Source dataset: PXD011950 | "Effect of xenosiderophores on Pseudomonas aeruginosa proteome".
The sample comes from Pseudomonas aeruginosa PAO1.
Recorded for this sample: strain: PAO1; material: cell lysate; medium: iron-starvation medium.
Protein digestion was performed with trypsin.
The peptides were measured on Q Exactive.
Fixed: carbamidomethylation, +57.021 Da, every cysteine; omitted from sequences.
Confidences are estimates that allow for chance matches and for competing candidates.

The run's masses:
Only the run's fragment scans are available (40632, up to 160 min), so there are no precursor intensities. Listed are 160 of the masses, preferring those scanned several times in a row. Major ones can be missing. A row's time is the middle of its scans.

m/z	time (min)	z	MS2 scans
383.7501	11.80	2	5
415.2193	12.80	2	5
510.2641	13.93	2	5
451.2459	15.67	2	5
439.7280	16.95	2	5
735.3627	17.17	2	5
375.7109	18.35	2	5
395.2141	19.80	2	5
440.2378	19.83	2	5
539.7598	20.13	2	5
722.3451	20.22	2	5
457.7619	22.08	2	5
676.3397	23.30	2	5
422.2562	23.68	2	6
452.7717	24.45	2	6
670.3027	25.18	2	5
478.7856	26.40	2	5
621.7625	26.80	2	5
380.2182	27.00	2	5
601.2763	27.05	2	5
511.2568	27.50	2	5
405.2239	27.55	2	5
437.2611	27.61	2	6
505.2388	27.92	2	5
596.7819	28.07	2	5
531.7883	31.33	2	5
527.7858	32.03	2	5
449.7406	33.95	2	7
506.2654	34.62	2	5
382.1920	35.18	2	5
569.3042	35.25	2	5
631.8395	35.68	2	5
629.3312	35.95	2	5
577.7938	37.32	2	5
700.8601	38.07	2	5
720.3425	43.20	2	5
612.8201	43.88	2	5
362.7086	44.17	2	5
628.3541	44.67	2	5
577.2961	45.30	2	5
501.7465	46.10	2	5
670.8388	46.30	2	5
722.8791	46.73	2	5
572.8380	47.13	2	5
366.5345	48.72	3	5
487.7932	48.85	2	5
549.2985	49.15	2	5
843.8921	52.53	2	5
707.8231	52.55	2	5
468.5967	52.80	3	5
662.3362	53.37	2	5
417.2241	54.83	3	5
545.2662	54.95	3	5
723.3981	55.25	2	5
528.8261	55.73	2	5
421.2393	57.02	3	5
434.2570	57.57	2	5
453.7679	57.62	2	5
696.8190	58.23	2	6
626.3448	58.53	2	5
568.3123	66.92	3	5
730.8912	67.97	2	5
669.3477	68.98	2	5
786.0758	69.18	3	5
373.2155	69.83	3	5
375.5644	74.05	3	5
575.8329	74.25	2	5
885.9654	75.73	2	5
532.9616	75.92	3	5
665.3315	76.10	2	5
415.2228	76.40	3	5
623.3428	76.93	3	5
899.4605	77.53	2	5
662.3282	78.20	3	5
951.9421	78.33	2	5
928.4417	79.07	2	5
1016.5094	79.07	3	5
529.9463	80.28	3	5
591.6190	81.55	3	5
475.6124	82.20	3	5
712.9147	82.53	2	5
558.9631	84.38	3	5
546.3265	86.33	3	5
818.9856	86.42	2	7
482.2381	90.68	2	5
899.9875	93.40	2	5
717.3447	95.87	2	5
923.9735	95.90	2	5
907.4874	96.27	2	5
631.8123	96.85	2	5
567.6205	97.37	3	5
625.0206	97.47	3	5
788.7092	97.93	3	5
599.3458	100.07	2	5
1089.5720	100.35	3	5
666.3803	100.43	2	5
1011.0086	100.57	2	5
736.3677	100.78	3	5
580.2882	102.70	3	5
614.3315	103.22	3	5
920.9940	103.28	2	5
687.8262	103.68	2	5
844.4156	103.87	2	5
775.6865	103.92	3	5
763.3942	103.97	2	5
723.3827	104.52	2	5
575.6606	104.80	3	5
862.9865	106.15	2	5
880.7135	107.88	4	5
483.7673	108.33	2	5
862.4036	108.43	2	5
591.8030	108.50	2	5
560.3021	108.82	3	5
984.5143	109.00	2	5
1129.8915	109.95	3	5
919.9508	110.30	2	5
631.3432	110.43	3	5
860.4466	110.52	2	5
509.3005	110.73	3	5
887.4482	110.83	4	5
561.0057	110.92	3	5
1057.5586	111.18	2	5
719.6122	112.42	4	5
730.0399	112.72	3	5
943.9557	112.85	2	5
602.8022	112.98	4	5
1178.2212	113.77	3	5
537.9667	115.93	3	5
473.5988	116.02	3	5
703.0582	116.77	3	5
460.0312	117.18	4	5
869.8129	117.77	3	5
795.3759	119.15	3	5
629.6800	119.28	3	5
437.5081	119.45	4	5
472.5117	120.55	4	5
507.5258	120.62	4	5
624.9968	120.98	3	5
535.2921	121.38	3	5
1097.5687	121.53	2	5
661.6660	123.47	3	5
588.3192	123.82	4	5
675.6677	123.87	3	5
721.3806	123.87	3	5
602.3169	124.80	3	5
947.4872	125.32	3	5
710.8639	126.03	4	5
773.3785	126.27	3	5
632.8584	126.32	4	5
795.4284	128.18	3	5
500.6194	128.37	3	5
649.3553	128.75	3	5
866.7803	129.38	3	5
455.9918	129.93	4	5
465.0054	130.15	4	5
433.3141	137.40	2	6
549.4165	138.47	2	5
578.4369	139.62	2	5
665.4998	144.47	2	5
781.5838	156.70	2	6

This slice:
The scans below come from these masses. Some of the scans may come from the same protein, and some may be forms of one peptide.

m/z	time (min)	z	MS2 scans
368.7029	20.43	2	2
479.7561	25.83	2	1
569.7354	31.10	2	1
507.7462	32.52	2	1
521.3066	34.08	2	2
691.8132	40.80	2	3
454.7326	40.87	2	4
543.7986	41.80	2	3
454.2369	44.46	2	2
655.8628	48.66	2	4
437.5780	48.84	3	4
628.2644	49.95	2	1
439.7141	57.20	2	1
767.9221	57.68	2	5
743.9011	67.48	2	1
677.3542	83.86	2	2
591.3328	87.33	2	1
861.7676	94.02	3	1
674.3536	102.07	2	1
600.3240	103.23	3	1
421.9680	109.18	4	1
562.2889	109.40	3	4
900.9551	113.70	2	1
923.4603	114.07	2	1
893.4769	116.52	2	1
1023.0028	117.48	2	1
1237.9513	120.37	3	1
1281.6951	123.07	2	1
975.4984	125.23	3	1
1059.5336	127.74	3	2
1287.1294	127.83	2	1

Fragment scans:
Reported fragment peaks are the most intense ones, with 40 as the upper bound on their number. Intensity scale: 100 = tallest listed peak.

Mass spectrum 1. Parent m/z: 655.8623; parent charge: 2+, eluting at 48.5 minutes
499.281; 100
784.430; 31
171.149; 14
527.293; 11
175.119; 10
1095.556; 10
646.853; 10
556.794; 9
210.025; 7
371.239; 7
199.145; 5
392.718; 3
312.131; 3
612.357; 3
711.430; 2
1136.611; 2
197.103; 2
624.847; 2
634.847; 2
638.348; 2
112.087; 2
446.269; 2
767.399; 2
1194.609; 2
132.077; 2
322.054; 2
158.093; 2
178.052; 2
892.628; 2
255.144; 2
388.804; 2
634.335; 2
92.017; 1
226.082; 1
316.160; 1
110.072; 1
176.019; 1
Fragment ions: [(175.12, "y1 +R"), (446.27, "y4 +LGT"), (784.43, "y8"), (392.72, "y8 2+"), (499.28, "y10 2+ +GR"), (556.79, "y11 2+ +D"), (199.15, "b2 +VV"), (527.29, "b5 +DGR"), (1136.61, "b12"), (158.09, "y1-NH3"), (316.16, "y3-NH3"), (767.40, "y8-NH3"), (1095.56, "y11-NH3"), (1194.61, "y12-NH3"), (171.15, "a2"), (646.85, "p-H2O 2+"), (112.09, "imm. R-NH3")]
First choice: VVDGRPGPSLGTR [0.90]
Source protein: Lipoprotein (PA4639, Q9HVF2)

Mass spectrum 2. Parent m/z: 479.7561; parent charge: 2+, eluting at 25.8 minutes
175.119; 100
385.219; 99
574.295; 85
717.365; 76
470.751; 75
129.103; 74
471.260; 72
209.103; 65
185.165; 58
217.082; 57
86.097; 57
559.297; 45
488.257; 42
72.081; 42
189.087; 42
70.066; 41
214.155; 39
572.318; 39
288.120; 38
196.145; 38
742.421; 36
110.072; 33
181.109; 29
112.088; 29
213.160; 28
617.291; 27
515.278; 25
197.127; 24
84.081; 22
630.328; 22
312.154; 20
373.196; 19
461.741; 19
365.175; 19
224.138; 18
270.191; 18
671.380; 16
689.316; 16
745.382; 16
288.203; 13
Fragment ions: [(175.12, "y1 +R"), (488.26, "y4 +ANQ"), (559.30, "y5 +A"), (630.33, "y6 +A"), (717.37, "y7 +S"), (471.26, "b5"), (224.14, "b2-H2O"), (312.15, "b3-NH3"), (214.16, "a2"), (470.75, "p-H2O 2+"), (86.10, "imm. L/I"), (112.09, "imm. R-NH3")]
First choice: QLSAAANQR [0.99]
Source protein: Glycosyltransferase (PA5455, Q9HTB5)

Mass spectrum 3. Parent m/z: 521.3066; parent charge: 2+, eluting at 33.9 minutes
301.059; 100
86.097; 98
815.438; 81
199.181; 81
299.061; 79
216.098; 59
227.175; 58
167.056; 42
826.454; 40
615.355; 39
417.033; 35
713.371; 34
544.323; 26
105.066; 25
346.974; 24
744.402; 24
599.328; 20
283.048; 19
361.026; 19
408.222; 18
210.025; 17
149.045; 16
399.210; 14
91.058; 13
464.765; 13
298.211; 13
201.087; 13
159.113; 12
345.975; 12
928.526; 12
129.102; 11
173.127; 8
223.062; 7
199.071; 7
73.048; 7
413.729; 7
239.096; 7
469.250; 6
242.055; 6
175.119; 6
Fragment ions: [(544.32, "y5"), (615.36, "y6 +A"), (744.40, "y7 +E"), (815.44, "y8 +A"), (408.22, "y8 2+"), (928.53, "y9 +L"), (464.77, "y9 2+"), (227.18, "b2 +IL"), (298.21, "b3 +A"), (129.10, "y1-H2O"), (399.21, "y8-H2O 2+"), (199.18, "a2"), (201.09, "internal AE"), (216.10, "internal AGS"), (86.10, "imm. L/I")]
First choice: ILAEAGSRPK [0.99]
Source protein: Histidine kinase (PA4961, Q9HUK4)

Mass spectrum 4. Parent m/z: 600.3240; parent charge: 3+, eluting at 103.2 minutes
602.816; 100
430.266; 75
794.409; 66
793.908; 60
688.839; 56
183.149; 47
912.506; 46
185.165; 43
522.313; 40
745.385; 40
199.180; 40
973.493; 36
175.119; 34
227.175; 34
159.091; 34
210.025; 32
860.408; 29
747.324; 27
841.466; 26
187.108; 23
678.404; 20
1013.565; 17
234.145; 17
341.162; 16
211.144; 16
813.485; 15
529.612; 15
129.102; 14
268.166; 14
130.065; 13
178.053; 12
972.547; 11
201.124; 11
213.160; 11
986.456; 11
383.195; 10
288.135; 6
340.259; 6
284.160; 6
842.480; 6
Fragment ions: [(175.12, "y1 +R"), (602.82, "y10 2+"), (688.84, "y12 2+ +GD"), (745.39, "y13 2+ +I"), (793.91, "y14 2+ +P"), (529.61, "y14 3+"), (213.16, "b2 +VI"), (185.17, "a2"), (268.17, "internal PIG"), (383.20, "internal PIGD"), (794.41, "y14 2+ isotope")]
First choice: VIPIGDPQRGDVMVFR [0.85]
Source protein: Signal peptidase I (lepB, Q9I5G7)
Probable second peptide in the scan: LLLIDDNLDR, 2+, precursor 600.34. Ions: b2 227.18, b3 340.26, y6 747.32, y7 860.41, y8 973.49

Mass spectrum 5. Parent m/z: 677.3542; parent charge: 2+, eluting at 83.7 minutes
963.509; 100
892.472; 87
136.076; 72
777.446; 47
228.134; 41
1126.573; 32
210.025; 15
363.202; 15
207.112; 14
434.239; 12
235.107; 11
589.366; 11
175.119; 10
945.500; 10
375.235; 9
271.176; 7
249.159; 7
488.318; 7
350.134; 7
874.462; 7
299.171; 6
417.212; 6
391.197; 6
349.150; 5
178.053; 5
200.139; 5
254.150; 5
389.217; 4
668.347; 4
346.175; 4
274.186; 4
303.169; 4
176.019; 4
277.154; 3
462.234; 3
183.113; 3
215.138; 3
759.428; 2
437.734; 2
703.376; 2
Fragment ions: [(175.12, "y1 +R"), (274.19, "y2 +V"), (375.24, "y3 +T"), (488.32, "y4 +L"), (589.37, "y5 +T"), (777.45, "y7 +TS"), (892.47, "y8 +D"), (963.51, "y9 +A"), (1126.57, "y10 +Y"), (228.13, "b3 +GGL"), (391.20, "b4 +Y"), (462.23, "b5 +A"), (759.43, "y7-H2O"), (874.46, "y8-H2O"), (437.73, "y8-H2O 2+"), (945.50, "y9-H2O"), (200.14, "a3"), (363.20, "a4"), (434.24, "a5"), (668.35, "p-H2O 2+"), (207.11, "internal YA-CO"), (215.14, "internal TL"), (235.11, "internal YA"), (249.16, "internal LY-CO"), (277.15, "internal LY"), (350.13, "internal YAD"), (136.08, "imm. Y")]
First choice: GGLYADTSTLTVR [0.99]
Source protein: Lipoprotein (PA4639, Q9HVF2)

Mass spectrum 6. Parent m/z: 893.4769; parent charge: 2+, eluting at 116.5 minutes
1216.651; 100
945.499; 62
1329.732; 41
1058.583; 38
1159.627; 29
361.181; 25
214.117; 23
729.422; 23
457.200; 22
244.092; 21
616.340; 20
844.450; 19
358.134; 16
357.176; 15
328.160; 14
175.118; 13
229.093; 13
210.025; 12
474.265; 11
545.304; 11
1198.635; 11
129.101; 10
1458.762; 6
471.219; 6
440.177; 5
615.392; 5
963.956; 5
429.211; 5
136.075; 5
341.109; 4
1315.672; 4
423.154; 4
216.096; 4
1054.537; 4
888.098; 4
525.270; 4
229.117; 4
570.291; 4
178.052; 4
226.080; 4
Fragment ions: [(175.12, "y1 +R"), (361.18, "y3 +GE"), (474.27, "y4 +I"), (545.30, "y5 +A"), (616.34, "y6 +A"), (729.42, "y7 +I"), (844.45, "y8 +D"), (945.50, "y9 +T"), (1058.58, "y10 +L"), (1159.63, "y11 +T"), (1216.65, "y12 +G"), (1329.73, "y13 +L"), (1458.76, "y14 +E"), (214.12, "b2 +VN"), (328.16, "b3 +N"), (457.20, "b4 +E"), (570.29, "b5 +L"), (1198.64, "y12-H2O"), (440.18, "b4-NH3"), (216.10, "internal NE-CO"), (226.08, "internal NE-H2O"), (229.09, "internal NN"), (229.12, "internal DI"), (244.09, "internal NE"), (357.18, "internal NEL"), (358.13, "internal NNE"), (471.22, "internal NNEL")]
First choice: VNNELGTLTDIAAIGER [0.90]
Source protein: cysteine desulfurase (PA2062, Q9I253)

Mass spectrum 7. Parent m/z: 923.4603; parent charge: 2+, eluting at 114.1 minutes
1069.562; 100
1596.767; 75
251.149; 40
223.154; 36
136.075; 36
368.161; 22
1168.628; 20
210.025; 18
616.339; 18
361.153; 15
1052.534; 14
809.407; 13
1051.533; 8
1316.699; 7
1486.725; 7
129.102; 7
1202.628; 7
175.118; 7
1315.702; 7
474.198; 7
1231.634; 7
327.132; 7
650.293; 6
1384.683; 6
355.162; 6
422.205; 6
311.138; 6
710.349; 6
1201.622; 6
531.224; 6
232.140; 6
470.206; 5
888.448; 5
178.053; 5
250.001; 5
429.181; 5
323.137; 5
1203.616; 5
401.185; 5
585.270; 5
Fragment ions: [(616.34, "y6"), (1069.56, "y10"), (1168.63, "y11 +V"), (1315.70, "y12 +F"), (368.16, "b3 +GFY"), (531.22, "b4 +Y"), (129.10, "y1-H2O"), (1052.53, "y10-NH3"), (311.14, "internal FY"), (327.13, "internal YY"), (355.16, "internal PEQ"), (136.08, "imm. Y"), (1316.70, "y12 isotope")]
First choice: GFYYFVPEQVGAQVNK [0.90]
Source protein: Chromosome partitioning protein (PA4685, Q9HVB0)

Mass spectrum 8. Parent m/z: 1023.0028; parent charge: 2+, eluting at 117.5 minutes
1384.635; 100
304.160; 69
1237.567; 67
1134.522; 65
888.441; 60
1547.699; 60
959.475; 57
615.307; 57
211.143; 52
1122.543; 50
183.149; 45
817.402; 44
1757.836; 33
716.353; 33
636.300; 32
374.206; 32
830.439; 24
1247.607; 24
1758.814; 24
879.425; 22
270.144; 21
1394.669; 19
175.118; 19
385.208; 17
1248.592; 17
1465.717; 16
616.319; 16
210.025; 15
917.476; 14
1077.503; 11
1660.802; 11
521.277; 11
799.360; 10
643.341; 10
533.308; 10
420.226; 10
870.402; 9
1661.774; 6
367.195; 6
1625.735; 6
Fragment ions: [(175.12, "y1 +R"), (304.16, "y2 +E"), (615.31, "y5 +PVD"), (716.35, "y6 +T"), (817.40, "y7 +T"), (888.44, "y8 +A"), (959.48, "y9 +A"), (1122.54, "y10 +Y"), (1237.57, "y11 +D"), (1384.64, "y12 +F"), (1547.70, "y13 +Y"), (1660.80, "y14 +L"), (1757.84, "y15 +P"), (879.43, "y15 2+"), (385.21, "b4"), (270.14, "b3-H2O"), (367.20, "b4-H2O"), (643.34, "b6-H2O"), (183.15, "internal LP-CO"), (211.14, "internal LP"), (374.21, "internal PLY"), (521.28, "internal PLYF"), (636.30, "internal PLYFD"), (799.36, "internal PLYFDY")]
First choice: SSLPLYFDYAATTPVDER [0.90]
Source protein: cysteine desulfurase (PA2062, Q9I253)
Probable second peptide in the scan: FSNACAFLGCSPAELSWK, 2+, precursor 1022.96. Ions: y3 420.23, y4 533.31, y7 830.44, y8 917.48, y9 1077.50, y10 1134.52, y11 1247.61, y12 1394.67, y13 1465.72, y14 1625.74

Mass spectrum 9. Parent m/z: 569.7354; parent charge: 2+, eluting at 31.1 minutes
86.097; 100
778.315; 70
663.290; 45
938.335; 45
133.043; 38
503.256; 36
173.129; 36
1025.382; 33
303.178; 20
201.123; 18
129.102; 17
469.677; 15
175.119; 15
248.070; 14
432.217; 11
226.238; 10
Fragment ions: [(175.12, "y1 +R"), (303.18, "y2 +Q"), (432.22, "y3 +E"), (503.26, "y4 +A"), (663.29, "y5 +C"), (778.32, "y6 +D"), (938.34, "y7 +C"), (469.68, "y7 2+"), (1025.38, "y8 +S"), (201.12, "b2 +LS"), (173.13, "a2"), (248.07, "internal SC"), (86.10, "imm. L/I"), (133.04, "imm. C(cam)")]
First choice: LSCDCAEQR [0.99]
Source protein: Bis(5'-nucleosyl)-tetraphosphatase, symmetrical (apaH, Q9I5U7)

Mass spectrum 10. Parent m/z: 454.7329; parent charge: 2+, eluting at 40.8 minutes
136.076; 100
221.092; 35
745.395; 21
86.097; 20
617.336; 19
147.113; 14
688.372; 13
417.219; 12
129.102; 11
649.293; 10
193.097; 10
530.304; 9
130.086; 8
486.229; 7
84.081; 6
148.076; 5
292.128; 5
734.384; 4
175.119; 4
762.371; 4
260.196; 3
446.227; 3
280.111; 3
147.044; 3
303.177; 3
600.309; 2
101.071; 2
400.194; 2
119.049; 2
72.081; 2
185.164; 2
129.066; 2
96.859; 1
Fragment ions: [(175.12, "y1 +R"), (303.18, "y2 +Q"), (417.22, "y3 +N"), (530.30, "y4 +L"), (617.34, "y5 +S"), (688.37, "y6 +A"), (745.40, "y7 +G"), (221.09, "b2 +YG"), (292.13, "b3 +A"), (400.19, "y3-NH3"), (600.31, "y5-NH3"), (193.10, "a2"), (129.07, "internal GA"), (86.10, "imm. L/I"), (101.07, "imm. Q"), (136.08, "imm. Y")]
First choice: YGASLNQR [0.99]
Source protein: Lipoprotein (PA4639, Q9HVF2)

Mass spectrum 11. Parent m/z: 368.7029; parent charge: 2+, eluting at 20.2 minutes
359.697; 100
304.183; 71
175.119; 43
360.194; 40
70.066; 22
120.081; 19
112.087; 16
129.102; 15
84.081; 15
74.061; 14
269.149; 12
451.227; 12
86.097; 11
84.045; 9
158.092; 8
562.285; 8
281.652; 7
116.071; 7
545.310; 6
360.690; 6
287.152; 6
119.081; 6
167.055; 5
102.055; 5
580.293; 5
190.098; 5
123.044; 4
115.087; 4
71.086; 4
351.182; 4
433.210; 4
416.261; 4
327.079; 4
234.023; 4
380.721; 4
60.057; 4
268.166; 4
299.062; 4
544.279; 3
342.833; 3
Fragment ions: -
First choice: not identified

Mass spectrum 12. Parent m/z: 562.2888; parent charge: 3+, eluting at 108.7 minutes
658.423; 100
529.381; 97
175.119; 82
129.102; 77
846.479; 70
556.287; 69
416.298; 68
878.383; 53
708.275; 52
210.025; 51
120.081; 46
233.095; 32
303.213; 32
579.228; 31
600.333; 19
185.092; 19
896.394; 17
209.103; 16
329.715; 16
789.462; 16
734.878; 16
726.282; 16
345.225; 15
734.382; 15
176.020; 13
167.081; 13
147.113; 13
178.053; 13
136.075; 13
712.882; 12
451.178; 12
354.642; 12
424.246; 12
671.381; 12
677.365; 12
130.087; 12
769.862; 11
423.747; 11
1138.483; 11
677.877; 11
Fragment ions: [(175.12, "y1 +R"), (303.21, "y2 +K"), (416.30, "y3 +L"), (529.38, "y4 +L"), (658.42, "y5 +E"), (329.72, "y5 2+"), (789.46, "y6 +M"), (846.48, "y7 +G"), (423.75, "y7 2+"), (677.37, "y11 2+"), (712.88, "y12 2+ +A"), (726.28, "b6"), (896.39, "b8 +LG"), (600.33, "y10-NH3 2+"), (451.18, "b4-H2O"), (579.23, "b5-H2O"), (708.28, "b6-H2O"), (354.64, "b6-H2O 2+"), (878.38, "b8-H2O"), (233.10, "a2"), (556.29, "p-H2O 3+"), (209.10, "internal AH"), (424.25, "y7 2+ isotope")]
First choice: EMAHQELGMELLKR [0.99]
Source protein: Translation initiation factor IF-3 (infC, Q9I0A0)

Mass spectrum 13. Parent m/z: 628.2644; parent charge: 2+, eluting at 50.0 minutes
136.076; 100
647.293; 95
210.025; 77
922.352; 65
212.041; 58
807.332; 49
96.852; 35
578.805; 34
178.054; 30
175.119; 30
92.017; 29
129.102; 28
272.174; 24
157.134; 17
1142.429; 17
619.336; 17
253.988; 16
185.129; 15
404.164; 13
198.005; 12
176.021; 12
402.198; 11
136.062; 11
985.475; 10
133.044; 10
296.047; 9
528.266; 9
Fragment ions: [(175.12, "y1 +R"), (647.29, "y5"), (807.33, "y6 +C"), (404.16, "y6 2+"), (922.35, "y7 +D"), (1142.43, "y9 +GY"), (133.04, "imm. C(cam)"), (136.08, "imm. Y")]
First choice: LGYDCPQSCR [0.99]
Source protein: Probable aromatic hydrocarbon reductase (PA5236, Q9HTV4)

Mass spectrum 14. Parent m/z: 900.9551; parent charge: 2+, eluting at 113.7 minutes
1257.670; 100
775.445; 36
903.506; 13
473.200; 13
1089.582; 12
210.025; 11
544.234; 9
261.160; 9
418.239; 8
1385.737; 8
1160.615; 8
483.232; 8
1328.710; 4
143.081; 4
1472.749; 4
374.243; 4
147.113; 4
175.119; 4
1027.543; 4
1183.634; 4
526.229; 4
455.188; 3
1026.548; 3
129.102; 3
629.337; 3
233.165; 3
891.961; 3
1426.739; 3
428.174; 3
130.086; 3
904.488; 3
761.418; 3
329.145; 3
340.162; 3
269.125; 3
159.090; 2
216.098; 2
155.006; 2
Fragment ions: [(175.12, "y1 +R"), (418.24, "y4 +GVS"), (775.45, "y7 +PFL"), (903.51, "y8 +Q"), (1089.58, "y9 +W"), (1160.62, "y10 +A"), (1257.67, "y11 +P"), (629.34, "y11 2+"), (1328.71, "y12 +A"), (1385.74, "y13 +G"), (1472.75, "y14 +S"), (143.08, "b2 +AA"), (329.15, "b4 +AD"), (473.20, "b6 +SG"), (544.23, "b7 +A"), (455.19, "b6-H2O"), (526.23, "b7-H2O"), (891.96, "p-H2O 2+"), (216.10, "internal SGA"), (233.17, "internal FL-CO"), (261.16, "internal FL"), (483.23, "internal PAWQ"), (159.09, "imm. W")]
First choice: AAADSGAPAWQPFLGVSR [0.99]
Source protein: cysteine desulfurase (PA2062, Q9I253)

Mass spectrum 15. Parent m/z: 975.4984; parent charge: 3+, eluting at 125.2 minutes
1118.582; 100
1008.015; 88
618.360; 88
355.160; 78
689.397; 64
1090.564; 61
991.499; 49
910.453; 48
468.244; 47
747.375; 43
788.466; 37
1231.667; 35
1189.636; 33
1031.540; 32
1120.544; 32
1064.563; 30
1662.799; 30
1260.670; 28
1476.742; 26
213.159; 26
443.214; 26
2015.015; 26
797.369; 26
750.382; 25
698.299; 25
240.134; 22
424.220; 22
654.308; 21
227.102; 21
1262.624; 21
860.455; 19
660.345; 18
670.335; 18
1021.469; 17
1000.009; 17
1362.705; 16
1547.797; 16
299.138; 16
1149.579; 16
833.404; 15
Fragment ions: [(424.22, "y3 +NYK"), (660.35, "y5 +HV"), (747.38, "y6 +S"), (860.46, "y7 +L"), (991.50, "y8 +M"), (1090.56, "y9 +V"), (1189.64, "y10 +V"), (1260.67, "y11 +A"), (1476.74, "y13 +DT"), (1547.80, "y14 +A"), (1662.80, "y15 +D"), (2015.02, "y19"), (1008.02, "y19 2+"), (1064.56, "y20 2+ +L"), (213.16, "b2 +LV"), (443.21, "b4 +DD"), (797.37, "b7 +PEQ"), (910.45, "b8 +L"), (1149.58, "b11 +PAA"), (227.10, "internal PE"), (240.13, "internal PAA"), (355.16, "internal PEQ"), (468.24, "internal PEQL")]
First choice: LVDDPEQLPAAIDADTAVVMLSHVNYK [0.99]
Source protein: Kynureninase (kynU, Q9I235)

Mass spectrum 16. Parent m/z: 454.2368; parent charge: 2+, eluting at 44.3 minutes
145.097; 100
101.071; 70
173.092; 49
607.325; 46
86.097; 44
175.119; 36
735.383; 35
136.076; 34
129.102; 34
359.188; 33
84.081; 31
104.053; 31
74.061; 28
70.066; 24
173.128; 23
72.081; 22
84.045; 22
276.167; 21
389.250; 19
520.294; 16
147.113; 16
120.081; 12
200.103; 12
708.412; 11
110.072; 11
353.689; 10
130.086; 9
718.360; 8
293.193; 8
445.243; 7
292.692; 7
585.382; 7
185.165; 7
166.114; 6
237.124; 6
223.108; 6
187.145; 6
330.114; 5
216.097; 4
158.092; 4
Fragment ions: [(175.12, "y1 +R"), (276.17, "y2 +T"), (389.25, "y3 +L"), (520.29, "y4 +M"), (607.33, "y5 +S"), (735.38, "y6 +Q"), (173.09, "b2 +TA"), (158.09, "y1-NH3"), (718.36, "y6-NH3"), (359.19, "y6-H2O 2+"), (74.06, "a1"), (145.10, "a2"), (200.10, "internal AQ"), (216.10, "internal QS"), (84.05, "imm. Q-NH3"), (86.10, "imm. L/I"), (101.07, "imm. Q"), (104.05, "imm. M")]
First choice: TAQSMLTR [0.99]
Source protein: Glutathione S-transferase (PA1623, Q9I399)

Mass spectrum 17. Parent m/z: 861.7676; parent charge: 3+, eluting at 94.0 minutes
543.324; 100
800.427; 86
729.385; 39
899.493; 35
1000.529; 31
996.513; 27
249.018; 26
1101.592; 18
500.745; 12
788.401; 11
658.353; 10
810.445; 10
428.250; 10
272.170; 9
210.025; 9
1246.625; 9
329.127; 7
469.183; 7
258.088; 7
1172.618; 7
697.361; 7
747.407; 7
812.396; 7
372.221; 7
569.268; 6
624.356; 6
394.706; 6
Fragment ions: [(543.32, "y5"), (272.17, "y5 2+"), (658.35, "y6 +D"), (729.39, "y7 +A"), (800.43, "y8 +A"), (899.49, "y9 +V"), (1000.53, "y10 +T"), (1101.59, "y11 +T"), (1172.62, "y12 +A"), (428.25, "b4"), (810.45, "b7 +PVW"), (996.51, "b9 +GE"), (258.09, "internal PC"), (329.13, "internal PCA"), (569.27, "internal PVWGE")]
First choice: LAKDPVWGEPCASATTVAADPTAVR [0.90]
Source protein: Membrane-bound lytic murein transglycosylase A (PA1222, Q9I4B6)

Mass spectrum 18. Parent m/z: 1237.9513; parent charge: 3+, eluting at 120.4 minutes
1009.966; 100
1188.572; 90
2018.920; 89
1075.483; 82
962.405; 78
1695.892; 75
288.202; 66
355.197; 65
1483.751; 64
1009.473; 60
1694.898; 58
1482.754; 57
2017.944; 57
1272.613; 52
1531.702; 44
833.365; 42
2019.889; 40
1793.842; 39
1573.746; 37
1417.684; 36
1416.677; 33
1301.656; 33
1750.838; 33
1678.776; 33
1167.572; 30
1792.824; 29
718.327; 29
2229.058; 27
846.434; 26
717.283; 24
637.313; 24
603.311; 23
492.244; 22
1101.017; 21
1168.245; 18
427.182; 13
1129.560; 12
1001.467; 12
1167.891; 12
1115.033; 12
Fragment ions: [(288.20, "y2 +LR"), (603.31, "y5 +EAD"), (718.33, "y6 +D"), (833.37, "y7 +D"), (962.41, "y8 +E"), (1075.48, "y9 +L"), (1188.57, "y10 +L"), (1301.66, "y11 +I"), (1416.68, "y12 +D"), (1531.70, "y13 +D"), (1678.78, "y14 +F"), (1792.82, "y15 +N"), (2017.94, "y17 +PQ"), (1009.47, "y17 2+"), (1694.90, "b16"), (355.20, "internal PEK"), (427.18, "internal PEEA"), (492.24, "internal PPAPE"), (717.28, "internal PQNFDD"), (1417.68, "y12 isotope"), (1695.89, "b16 isotope"), (1793.84, "y15 isotope")]
First choice: LVPEKPPAPEPEEAPLPQNFDDILLEDDEADLR [0.90]
Source protein: Histidine kinase (PA4961, Q9HUK4)

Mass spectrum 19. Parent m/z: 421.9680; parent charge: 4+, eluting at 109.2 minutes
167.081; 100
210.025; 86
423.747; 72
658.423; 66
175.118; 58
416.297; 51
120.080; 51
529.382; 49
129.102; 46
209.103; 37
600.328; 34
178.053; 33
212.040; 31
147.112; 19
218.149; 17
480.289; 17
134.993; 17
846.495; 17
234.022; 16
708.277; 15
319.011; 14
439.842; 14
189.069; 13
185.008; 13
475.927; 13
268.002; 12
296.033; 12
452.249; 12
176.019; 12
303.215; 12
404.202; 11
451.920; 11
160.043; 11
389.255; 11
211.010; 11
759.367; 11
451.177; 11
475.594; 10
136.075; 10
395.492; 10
The same neutral mass as scan 12, at another charge and at about the same time. Recurring here: that scan's y1, y2, y3, y4, y5, y7 and y7 2+.
Fragment ions: [(175.12, "y1 +R"), (303.22, "y2 +K"), (416.30, "y3 +L"), (529.38, "y4 +L"), (658.42, "y5 +E"), (846.50, "y7 +GM"), (423.75, "y7 2+"), (480.29, "y8 2+ +L"), (451.92, "y11 3+ +HQE"), (475.59, "y12 3+ +A"), (600.33, "y10-NH3 2+"), (451.18, "b4-H2O"), (708.28, "b6-H2O"), (475.93, "y12 3+ isotope")]
First choice: EMAHQELGMELLKR [0.99]
Source protein: Translation initiation factor IF-3 (infC, Q9I0A0)

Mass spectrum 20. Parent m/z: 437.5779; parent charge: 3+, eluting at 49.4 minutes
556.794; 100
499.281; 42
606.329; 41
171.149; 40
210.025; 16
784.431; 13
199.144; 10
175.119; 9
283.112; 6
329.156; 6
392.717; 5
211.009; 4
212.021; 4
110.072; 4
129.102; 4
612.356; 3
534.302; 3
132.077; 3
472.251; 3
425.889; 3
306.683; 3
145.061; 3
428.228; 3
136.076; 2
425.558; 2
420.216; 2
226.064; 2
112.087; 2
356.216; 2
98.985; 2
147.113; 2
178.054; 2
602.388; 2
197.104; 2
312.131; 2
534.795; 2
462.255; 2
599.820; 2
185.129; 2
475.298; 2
Same neutral mass as scan 1, at another charge. Shared peaks include scan 1's b2, y1, y8, y8 2+, y10 2+ and y11 2+.
Fragment ions: [(175.12, "y1 +R"), (784.43, "y8"), (392.72, "y8 2+"), (499.28, "y10 2+ +GR"), (556.79, "y11 2+ +D"), (606.33, "y12 2+ +V"), (199.14, "b2 +VV"), (462.26, "y9-NH3 2+"), (171.15, "a2"), (329.16, "internal DGR"), (428.23, "internal VDGR"), (112.09, "imm. R-NH3")]
First choice: VVDGRPGPSLGTR [0.90]
Source protein: Lipoprotein (PA4639, Q9HVF2)

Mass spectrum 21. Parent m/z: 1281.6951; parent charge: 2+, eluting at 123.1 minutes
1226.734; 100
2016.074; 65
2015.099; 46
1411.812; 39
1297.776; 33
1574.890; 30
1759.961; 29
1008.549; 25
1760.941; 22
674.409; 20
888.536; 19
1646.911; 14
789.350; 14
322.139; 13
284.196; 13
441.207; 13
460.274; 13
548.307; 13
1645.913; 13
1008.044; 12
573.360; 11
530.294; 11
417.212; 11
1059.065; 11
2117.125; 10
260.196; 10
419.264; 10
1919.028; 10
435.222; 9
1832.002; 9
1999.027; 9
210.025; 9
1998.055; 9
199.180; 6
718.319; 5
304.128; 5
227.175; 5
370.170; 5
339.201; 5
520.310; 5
Fragment ions: [(260.20, "y2 +LK"), (460.27, "y4 +AE"), (573.36, "y5 +L"), (674.41, "y6 +T"), (888.54, "y8 +TL"), (1226.73, "y11 +PQL"), (1297.78, "y12 +A"), (1411.81, "y13 +N"), (1574.89, "y14 +Y"), (1645.91, "y15 +A"), (1759.96, "y16 +N"), (1008.04, "y19 2+ +PSA"), (227.18, "b2 +LL"), (284.20, "b3 +G"), (548.31, "b5 +YT"), (1998.06, "y19-NH3"), (530.29, "b5-H2O"), (199.18, "a2"), (520.31, "a5"), (304.13, "internal GYT-H2O"), (322.14, "internal GYT"), (339.20, "internal PQL"), (370.17, "internal PSAN"), (435.22, "internal LGYT"), (441.21, "internal PSANA"), (1008.55, "y19 2+ isotope"), (1646.91, "y15 isotope")]
First choice: LLGYTPSANAYNAPQLTLTLAELK [0.99]
Source protein: Lipoprotein (PA4639, Q9HVF2)

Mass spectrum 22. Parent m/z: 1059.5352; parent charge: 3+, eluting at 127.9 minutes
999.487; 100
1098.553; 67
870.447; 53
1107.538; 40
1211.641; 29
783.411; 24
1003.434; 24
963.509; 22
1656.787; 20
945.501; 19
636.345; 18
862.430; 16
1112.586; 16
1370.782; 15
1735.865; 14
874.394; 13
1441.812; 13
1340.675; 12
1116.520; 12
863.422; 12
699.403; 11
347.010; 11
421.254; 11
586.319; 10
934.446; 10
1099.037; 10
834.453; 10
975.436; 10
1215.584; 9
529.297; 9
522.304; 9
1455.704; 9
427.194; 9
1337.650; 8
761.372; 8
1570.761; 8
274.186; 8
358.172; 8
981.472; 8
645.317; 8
Fragment ions: [(274.19, "y2 +VR"), (421.25, "y3 +F"), (522.30, "y4 +T"), (636.35, "y5 +N"), (783.41, "y6 +F"), (870.45, "y7 +S"), (999.49, "y8 +E"), (1098.55, "y9 +V"), (1211.64, "y10 +L"), (1340.68, "y11 +E"), (1455.70, "y12 +D"), (1656.79, "y14 +SN"), (1107.54, "y19 2+"), (529.30, "b6"), (586.32, "b7 +G"), (699.40, "b8 +L"), (963.51, "b10 +YT"), (981.47, "y8-H2O"), (1099.04, "y19-NH3 2+"), (945.50, "b10-H2O")]
First choice: AVISGTGLYTPPYSISNDELVESFNTFVR [0.99]
Source protein: 3-oxoacyl-[acyl-carrier-protein] synthase 3 (fabH_1, A0A0C6EUP2)

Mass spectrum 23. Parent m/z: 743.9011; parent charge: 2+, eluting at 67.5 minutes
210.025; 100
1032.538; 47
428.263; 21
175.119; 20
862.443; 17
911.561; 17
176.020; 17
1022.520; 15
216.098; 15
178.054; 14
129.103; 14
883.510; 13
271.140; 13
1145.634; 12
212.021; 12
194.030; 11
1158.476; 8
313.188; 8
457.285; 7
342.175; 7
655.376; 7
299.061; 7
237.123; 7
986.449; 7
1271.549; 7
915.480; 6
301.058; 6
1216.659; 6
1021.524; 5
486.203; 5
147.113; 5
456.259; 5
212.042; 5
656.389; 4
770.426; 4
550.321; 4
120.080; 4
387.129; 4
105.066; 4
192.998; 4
Fragment ions: [(175.12, "y1 +R"), (862.44, "y8"), (1032.54, "y10 +GL"), (1145.63, "y11 +L"), (1216.66, "y12 +A"), (271.14, "b3 +AAQ"), (342.18, "b4 +A"), (313.19, "internal QAL")]
First choice: AAQALGLSQSAVSQR [0.90]
Source protein: HTH-type transcriptional regulator ArgP (argP, Q9HW38)

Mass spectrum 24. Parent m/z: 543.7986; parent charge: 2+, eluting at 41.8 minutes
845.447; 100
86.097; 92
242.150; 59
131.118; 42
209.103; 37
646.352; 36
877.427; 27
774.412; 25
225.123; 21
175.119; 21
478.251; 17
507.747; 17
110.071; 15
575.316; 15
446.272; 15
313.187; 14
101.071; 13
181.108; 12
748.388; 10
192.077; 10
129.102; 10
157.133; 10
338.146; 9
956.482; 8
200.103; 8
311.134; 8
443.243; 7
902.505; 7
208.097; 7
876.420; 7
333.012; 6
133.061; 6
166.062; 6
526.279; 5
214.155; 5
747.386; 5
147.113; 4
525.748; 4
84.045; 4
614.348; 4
Fragment ions: [(175.12, "y1 +R"), (446.27, "y4 +TAV"), (575.32, "y5 +E"), (646.35, "y6 +A"), (774.41, "y7 +Q"), (845.45, "y8 +A"), (242.15, "b2 +LQ"), (313.19, "b3 +A"), (956.48, "y9-NH3"), (478.25, "y9-H2O 2+"), (225.12, "b2-NH3"), (214.16, "a2"), (200.10, "internal QA"), (84.05, "imm. E-H2O"), (86.10, "imm. L/I"), (101.07, "imm. Q")]
First choice: LQAQAETAVR [0.99]
Source protein: Lipoprotein (PA4639, Q9HVF2)

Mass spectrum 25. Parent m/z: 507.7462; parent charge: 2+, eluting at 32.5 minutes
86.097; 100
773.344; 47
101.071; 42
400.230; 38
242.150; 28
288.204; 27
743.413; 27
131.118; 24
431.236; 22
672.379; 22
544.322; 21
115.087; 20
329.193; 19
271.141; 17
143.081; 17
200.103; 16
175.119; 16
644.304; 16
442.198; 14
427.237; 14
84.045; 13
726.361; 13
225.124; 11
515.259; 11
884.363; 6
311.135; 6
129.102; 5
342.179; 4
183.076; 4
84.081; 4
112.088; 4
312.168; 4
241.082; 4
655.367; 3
Fragment ions: [(175.12, "y1 +R"), (329.19, "y3 +PG"), (400.23, "y4 +A"), (515.26, "y5 +D"), (644.30, "y6 +E"), (773.34, "y7 +E"), (242.15, "b2 +IQ"), (312.17, "y3-NH3"), (442.20, "y8-H2O 2+"), (225.12, "b2-NH3"), (84.05, "imm. E-H2O"), (86.10, "imm. L/I"), (101.07, "imm. Q"), (112.09, "imm. R-NH3")]
First choice: IQEEDAPGR [0.99]
Source protein: Kynureninase (kynU, Q9I235)
Probable second peptide in the scan: AAQAQLANAR, 2+, precursor 507.28. Ions: b2 143.08, b3 271.14, b4 342.18, y4 431.24, y5 544.32, y6 672.38, y7 743.41

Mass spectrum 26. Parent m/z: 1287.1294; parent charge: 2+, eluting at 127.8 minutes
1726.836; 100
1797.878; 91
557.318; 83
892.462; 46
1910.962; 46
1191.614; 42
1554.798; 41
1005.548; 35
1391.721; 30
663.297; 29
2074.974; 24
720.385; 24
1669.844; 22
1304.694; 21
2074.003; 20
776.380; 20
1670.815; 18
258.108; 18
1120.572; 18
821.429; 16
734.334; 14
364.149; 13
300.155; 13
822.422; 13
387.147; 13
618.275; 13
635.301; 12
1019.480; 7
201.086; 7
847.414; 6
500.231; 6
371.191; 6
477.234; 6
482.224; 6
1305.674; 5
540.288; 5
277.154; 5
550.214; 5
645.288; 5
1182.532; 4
Fragment ions: [(557.32, "y4"), (720.39, "y5 +Y"), (821.43, "y6 +T"), (892.46, "y7 +A"), (1005.55, "y8 +I"), (1120.57, "y9 +D"), (1191.61, "y10 +A"), (1304.69, "y11 +I"), (1391.72, "y12 +S"), (1554.80, "y13 +Y"), (1726.84, "y15 +GD"), (1797.88, "y16 +A"), (1910.96, "y17 +L"), (2074.00, "y18 +Y"), (300.16, "b3 +LGE"), (371.19, "b4 +A"), (500.23, "b5 +E"), (663.30, "b6 +Y"), (776.38, "b7 +L"), (847.41, "b8 +A"), (1182.53, "b11 +GDY"), (540.29, "y4-NH3"), (482.22, "b5-H2O"), (645.29, "b6-H2O"), (635.30, "a6"), (201.09, "internal EA"), (258.11, "internal GEA"), (277.15, "internal YL"), (364.15, "internal AEY"), (387.15, "internal GEAE"), (477.23, "internal AEYL")]
First choice: LGEAEYLAGDYSIADIATYPWVR [0.99]
Source protein: Glutathione S-transferase (PA1623, Q9I399)

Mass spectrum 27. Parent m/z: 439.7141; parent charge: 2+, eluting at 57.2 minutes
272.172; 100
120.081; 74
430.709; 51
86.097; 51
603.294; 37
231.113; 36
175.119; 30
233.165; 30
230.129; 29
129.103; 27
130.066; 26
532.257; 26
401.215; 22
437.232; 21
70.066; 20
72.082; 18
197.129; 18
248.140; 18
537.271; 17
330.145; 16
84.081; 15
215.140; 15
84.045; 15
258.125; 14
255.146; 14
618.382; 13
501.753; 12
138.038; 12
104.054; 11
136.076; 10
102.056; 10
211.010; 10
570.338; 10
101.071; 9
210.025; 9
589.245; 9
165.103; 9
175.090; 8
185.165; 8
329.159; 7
Fragment ions: [(175.12, "y1 +R"), (272.17, "y2 +P"), (401.22, "y3 +E"), (532.26, "y4 +M"), (603.29, "y5 +A"), (255.15, "y2-NH3"), (258.13, "b2-H2O"), (329.16, "b3-H2O"), (330.15, "b3-NH3"), (589.25, "b5-H2O"), (101.07, "a1"), (248.14, "a2"), (430.71, "p-H2O 2+"), (70.07, "imm. P"), (84.05, "imm. E-H2O"), (102.06, "imm. E"), (104.05, "imm. M"), (120.08, "imm. F")]
First choice: QFAMEPR [0.99]
Source protein: Kynureninase (kynU, Q9I235)

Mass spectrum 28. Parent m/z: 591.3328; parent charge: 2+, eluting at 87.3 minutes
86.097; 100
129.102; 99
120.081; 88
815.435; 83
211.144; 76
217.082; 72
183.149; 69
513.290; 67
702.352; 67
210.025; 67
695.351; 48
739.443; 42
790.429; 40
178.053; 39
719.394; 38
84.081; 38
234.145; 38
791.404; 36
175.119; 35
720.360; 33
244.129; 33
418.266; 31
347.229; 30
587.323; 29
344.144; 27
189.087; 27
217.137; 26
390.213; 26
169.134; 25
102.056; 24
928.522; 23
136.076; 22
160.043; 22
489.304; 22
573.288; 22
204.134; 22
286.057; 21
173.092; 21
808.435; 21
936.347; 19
Fragment ions: [(175.12, "y1 +R"), (587.32, "y5"), (702.35, "y6 +D"), (815.44, "y7 +I"), (928.52, "y8 +L"), (513.29, "y9 2+ +P"), (129.10, "a2"), (86.10, "imm. L/I")]
First choice: GVPLIDAVNQR [0.90]
Source protein: Multifunctional CCA protein (cca, Q9I5V3)

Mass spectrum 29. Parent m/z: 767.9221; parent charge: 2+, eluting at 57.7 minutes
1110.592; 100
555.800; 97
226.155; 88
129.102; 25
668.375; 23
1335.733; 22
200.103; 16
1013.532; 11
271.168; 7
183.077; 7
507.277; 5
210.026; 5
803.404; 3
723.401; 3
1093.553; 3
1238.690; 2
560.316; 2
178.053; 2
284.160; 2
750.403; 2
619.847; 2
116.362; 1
Fragment ions: [(560.32, "y5"), (803.40, "y7 +NE"), (1013.53, "y9 +PI"), (507.28, "y9 2+"), (1110.59, "y10 +P"), (555.80, "y10 2+"), (1238.69, "y11 +K"), (619.85, "y11 2+"), (1335.73, "y12 +P"), (668.38, "y12 2+"), (200.10, "b2 +AQ"), (1093.55, "y10-NH3"), (723.40, "y13-H2O 2+"), (183.08, "b2-NH3"), (226.16, "internal PK")]
First choice: AQPKPPINENISAR [0.90]
Source protein: Translation initiation factor IF-3 (infC, Q9I0A0)

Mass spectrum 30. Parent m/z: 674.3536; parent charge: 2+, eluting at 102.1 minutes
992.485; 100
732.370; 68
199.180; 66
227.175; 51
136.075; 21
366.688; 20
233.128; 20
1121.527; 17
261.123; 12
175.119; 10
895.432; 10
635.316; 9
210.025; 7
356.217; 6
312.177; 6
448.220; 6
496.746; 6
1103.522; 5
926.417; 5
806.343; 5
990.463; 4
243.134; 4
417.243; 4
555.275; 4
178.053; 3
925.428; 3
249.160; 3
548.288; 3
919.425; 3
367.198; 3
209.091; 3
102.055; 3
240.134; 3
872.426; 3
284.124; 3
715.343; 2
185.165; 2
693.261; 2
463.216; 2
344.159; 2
Fragment ions: [(175.12, "y1 +R"), (417.24, "y3 +LE"), (548.29, "y4 +M"), (635.32, "y5 +S"), (732.37, "y6 +P"), (366.69, "y6 2+"), (895.43, "y7 +Y"), (448.22, "y7 2+"), (992.49, "y8 +P"), (496.75, "y8 2+"), (1121.53, "y9 +E"), (227.18, "b2 +LL"), (356.22, "b3 +E"), (715.34, "y6-NH3"), (1103.52, "y9-H2O"), (199.18, "a2"), (233.13, "internal PY-CO"), (243.13, "internal LE"), (261.12, "internal PY"), (102.06, "imm. E"), (136.08, "imm. Y")]
First choice: LLEPYPSMLER [0.99]
Source protein: Histidine kinase (PA4961, Q9HUK4)

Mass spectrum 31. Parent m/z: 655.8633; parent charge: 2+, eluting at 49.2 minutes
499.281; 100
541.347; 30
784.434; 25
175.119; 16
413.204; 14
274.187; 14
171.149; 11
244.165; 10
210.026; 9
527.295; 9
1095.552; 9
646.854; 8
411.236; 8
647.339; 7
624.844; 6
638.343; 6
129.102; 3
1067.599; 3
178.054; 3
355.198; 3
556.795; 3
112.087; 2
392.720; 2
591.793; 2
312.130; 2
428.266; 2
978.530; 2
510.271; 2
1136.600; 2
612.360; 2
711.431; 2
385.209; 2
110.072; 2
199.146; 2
Same neutral mass as scan 20, at another charge and at about the same time. Shared peaks include that scan's b2, y1, y8, y8 2+, y10 2+ and y11 2+.
Fragment ions: [(175.12, "y1 +R"), (784.43, "y8"), (392.72, "y8 2+"), (499.28, "y10 2+ +GR"), (556.80, "y11 2+ +D"), (199.15, "b2 +VV"), (527.30, "b5 +DGR"), (978.53, "b10"), (1136.60, "b12 +GT"), (428.27, "y4-H2O"), (1095.55, "y11-NH3"), (510.27, "b5-NH3"), (171.15, "a2"), (646.85, "p-H2O 2+"), (355.20, "internal GPSL"), (112.09, "imm. R-NH3")]
First choice: VVDGRPGPSLGTR [0.90]
Source protein: Lipoprotein (PA4639, Q9HVF2)

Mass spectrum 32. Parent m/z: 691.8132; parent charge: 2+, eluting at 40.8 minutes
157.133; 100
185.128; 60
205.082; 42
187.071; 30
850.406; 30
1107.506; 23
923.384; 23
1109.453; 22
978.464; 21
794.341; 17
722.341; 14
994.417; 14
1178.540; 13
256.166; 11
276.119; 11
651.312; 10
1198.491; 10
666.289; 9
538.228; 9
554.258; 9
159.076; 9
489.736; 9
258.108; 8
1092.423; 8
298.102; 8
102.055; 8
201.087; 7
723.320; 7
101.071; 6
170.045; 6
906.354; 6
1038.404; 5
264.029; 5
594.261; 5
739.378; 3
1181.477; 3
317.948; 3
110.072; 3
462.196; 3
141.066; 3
Fragment ions: [(205.08, "y2 +DA"), (276.12, "y3 +A"), (1198.49, "y11"), (185.13, "b2 +AI"), (256.17, "b3 +A"), (651.31, "b6 +EEH"), (722.34, "b7 +A"), (850.41, "b8 +Q"), (978.46, "b9 +Q"), (489.74, "b9 2+"), (1107.51, "b10 +E"), (554.26, "b10 2+"), (1178.54, "b11 +A"), (187.07, "y2-H2O"), (258.11, "y3-H2O"), (1109.45, "y10-H2O"), (1181.48, "y11-NH3"), (157.13, "a2"), (201.09, "internal AE"), (101.07, "imm. Q"), (102.06, "imm. E"), (110.07, "imm. H")]
First choice: AIAEEHAQQEADA [0.99]
Source protein: Chromosome partitioning protein (PA4685, Q9HVB0)

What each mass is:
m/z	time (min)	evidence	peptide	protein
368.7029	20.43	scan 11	unknown	-
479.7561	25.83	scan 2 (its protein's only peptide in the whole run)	QLSAAANQR	Glycosyltransferase (Q9HTB5) (rests on one peptide)
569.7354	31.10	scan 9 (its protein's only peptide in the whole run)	LSCDCAEQR	apaH (rests on one peptide)
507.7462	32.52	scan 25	IQEEDAPGR	kynU
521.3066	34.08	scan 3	ILAEAGSRPK	Histidine kinase (Q9HUK4)
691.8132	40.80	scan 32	AIAEEHAQQEADA	Chromosome partitioning protein (Q9HVB0)
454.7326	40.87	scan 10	YGASLNQR	Lipoprotein (Q9HVF2)
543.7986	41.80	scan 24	LQAQAETAVR	Lipoprotein (Q9HVF2)
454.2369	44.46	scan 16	TAQSMLTR	Glutathione S-transferase (Q9I399)
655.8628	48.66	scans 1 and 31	VVDGRPGPSLGTR	Lipoprotein (Q9HVF2)
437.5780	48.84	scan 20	VVDGRPGPSLGTR	Lipoprotein (Q9HVF2)
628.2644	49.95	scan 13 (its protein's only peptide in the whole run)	LGYDCPQSCR	Probable aromatic hydrocarbon reductase (Q9HTV4) (rests on one peptide)
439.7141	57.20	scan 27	QFAMEPR	kynU
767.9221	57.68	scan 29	AQPKPPINENISAR	infC
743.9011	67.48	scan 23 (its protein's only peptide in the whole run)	AAQALGLSQSAVSQR	argP (rests on one peptide)
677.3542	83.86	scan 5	GGLYADTSTLTVR	Lipoprotein (Q9HVF2)
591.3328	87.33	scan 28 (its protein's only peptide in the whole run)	GVPLIDAVNQR	cca (rests on one peptide)
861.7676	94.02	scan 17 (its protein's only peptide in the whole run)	LAKDPVWGEPCASATTVAADPTAVR	Membrane-bound lytic murein transglycosylase A (Q9I4B6) (rests on one peptide)
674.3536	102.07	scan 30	LLEPYPSMLER	Histidine kinase (Q9HUK4)
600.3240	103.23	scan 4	VIPIGDPQRGDVMVFR	lepB
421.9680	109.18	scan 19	EMAHQELGMELLKR	infC
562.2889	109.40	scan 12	EMAHQELGMELLKR	infC
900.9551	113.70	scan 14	AAADSGAPAWQPFLGVSR	cysteine desulfurase (Q9I253)
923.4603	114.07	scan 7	GFYYFVPEQVGAQVNK	Chromosome partitioning protein (Q9HVB0)
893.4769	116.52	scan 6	VNNELGTLTDIAAIGER	cysteine desulfurase (Q9I253)
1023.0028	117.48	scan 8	SSLPLYFDYAATTPVDER	cysteine desulfurase (Q9I253)
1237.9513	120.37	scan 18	LVPEKPPAPEPEEAPLPQNFDDILLEDDEADLR	Histidine kinase (Q9HUK4)
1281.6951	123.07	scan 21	LLGYTPSANAYNAPQLTLTLAELK	Lipoprotein (Q9HVF2)
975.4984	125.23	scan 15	LVDDPEQLPAAIDADTAVVMLSHVNYK	kynU
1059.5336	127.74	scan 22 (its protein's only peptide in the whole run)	AVISGTGLYTPPYSISNDELVESFNTFVR	3-oxoacyl-[acyl-carrier-protein] synthase 3 (A0A0C6EUP2) (rests on one peptide)
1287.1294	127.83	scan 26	LGEAEYLAGDYSIADIATYPWVR	Glutathione S-transferase (Q9I399)

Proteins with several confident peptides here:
- Scans 1, 5, 10, 20, 21, 24 and 31: 5 peptides of Lipoprotein (PA4639, Q9HVF2). These scans cover residues 50-75, 83-116 and 150-157 of its 195 residues.
- Scans 3, 18 and 30: 3 peptides of Histidine kinase (PA4961, Q9HUK4). These scans cover residues 114-123, 228-260 and 491-501 of its 512 residues.
- Scans 6, 8 and 14: 3 peptides of cysteine desulfurase (PA2062, Q9I253). These scans cover residues 2-19, 153-169 and 374-391 of its 393 residues.
- Scans 7 and 32: 2 peptides of Chromosome partitioning protein (PA4685, Q9HVB0). These scans cover residues 59-74 and 219-231 of its 231 residues.
- Scans 12, 19 and 29: 2 peptides of Translation initiation factor IF-3 (infC, Q9I0A0). These scans cover residues 13-26 and 138-151 of its 183 residues.
- Scans 15, 25 and 27: 3 peptides of Kynureninase (kynU, Q9I235). These scans cover residues 111-119, 151-177 and 262-268 of its 416 residues.
- Scans 16 and 26: 2 peptides of Glutathione S-transferase (PA1623, Q9I399). These scans cover residues 144-166 and 213-220 of its 220 residues.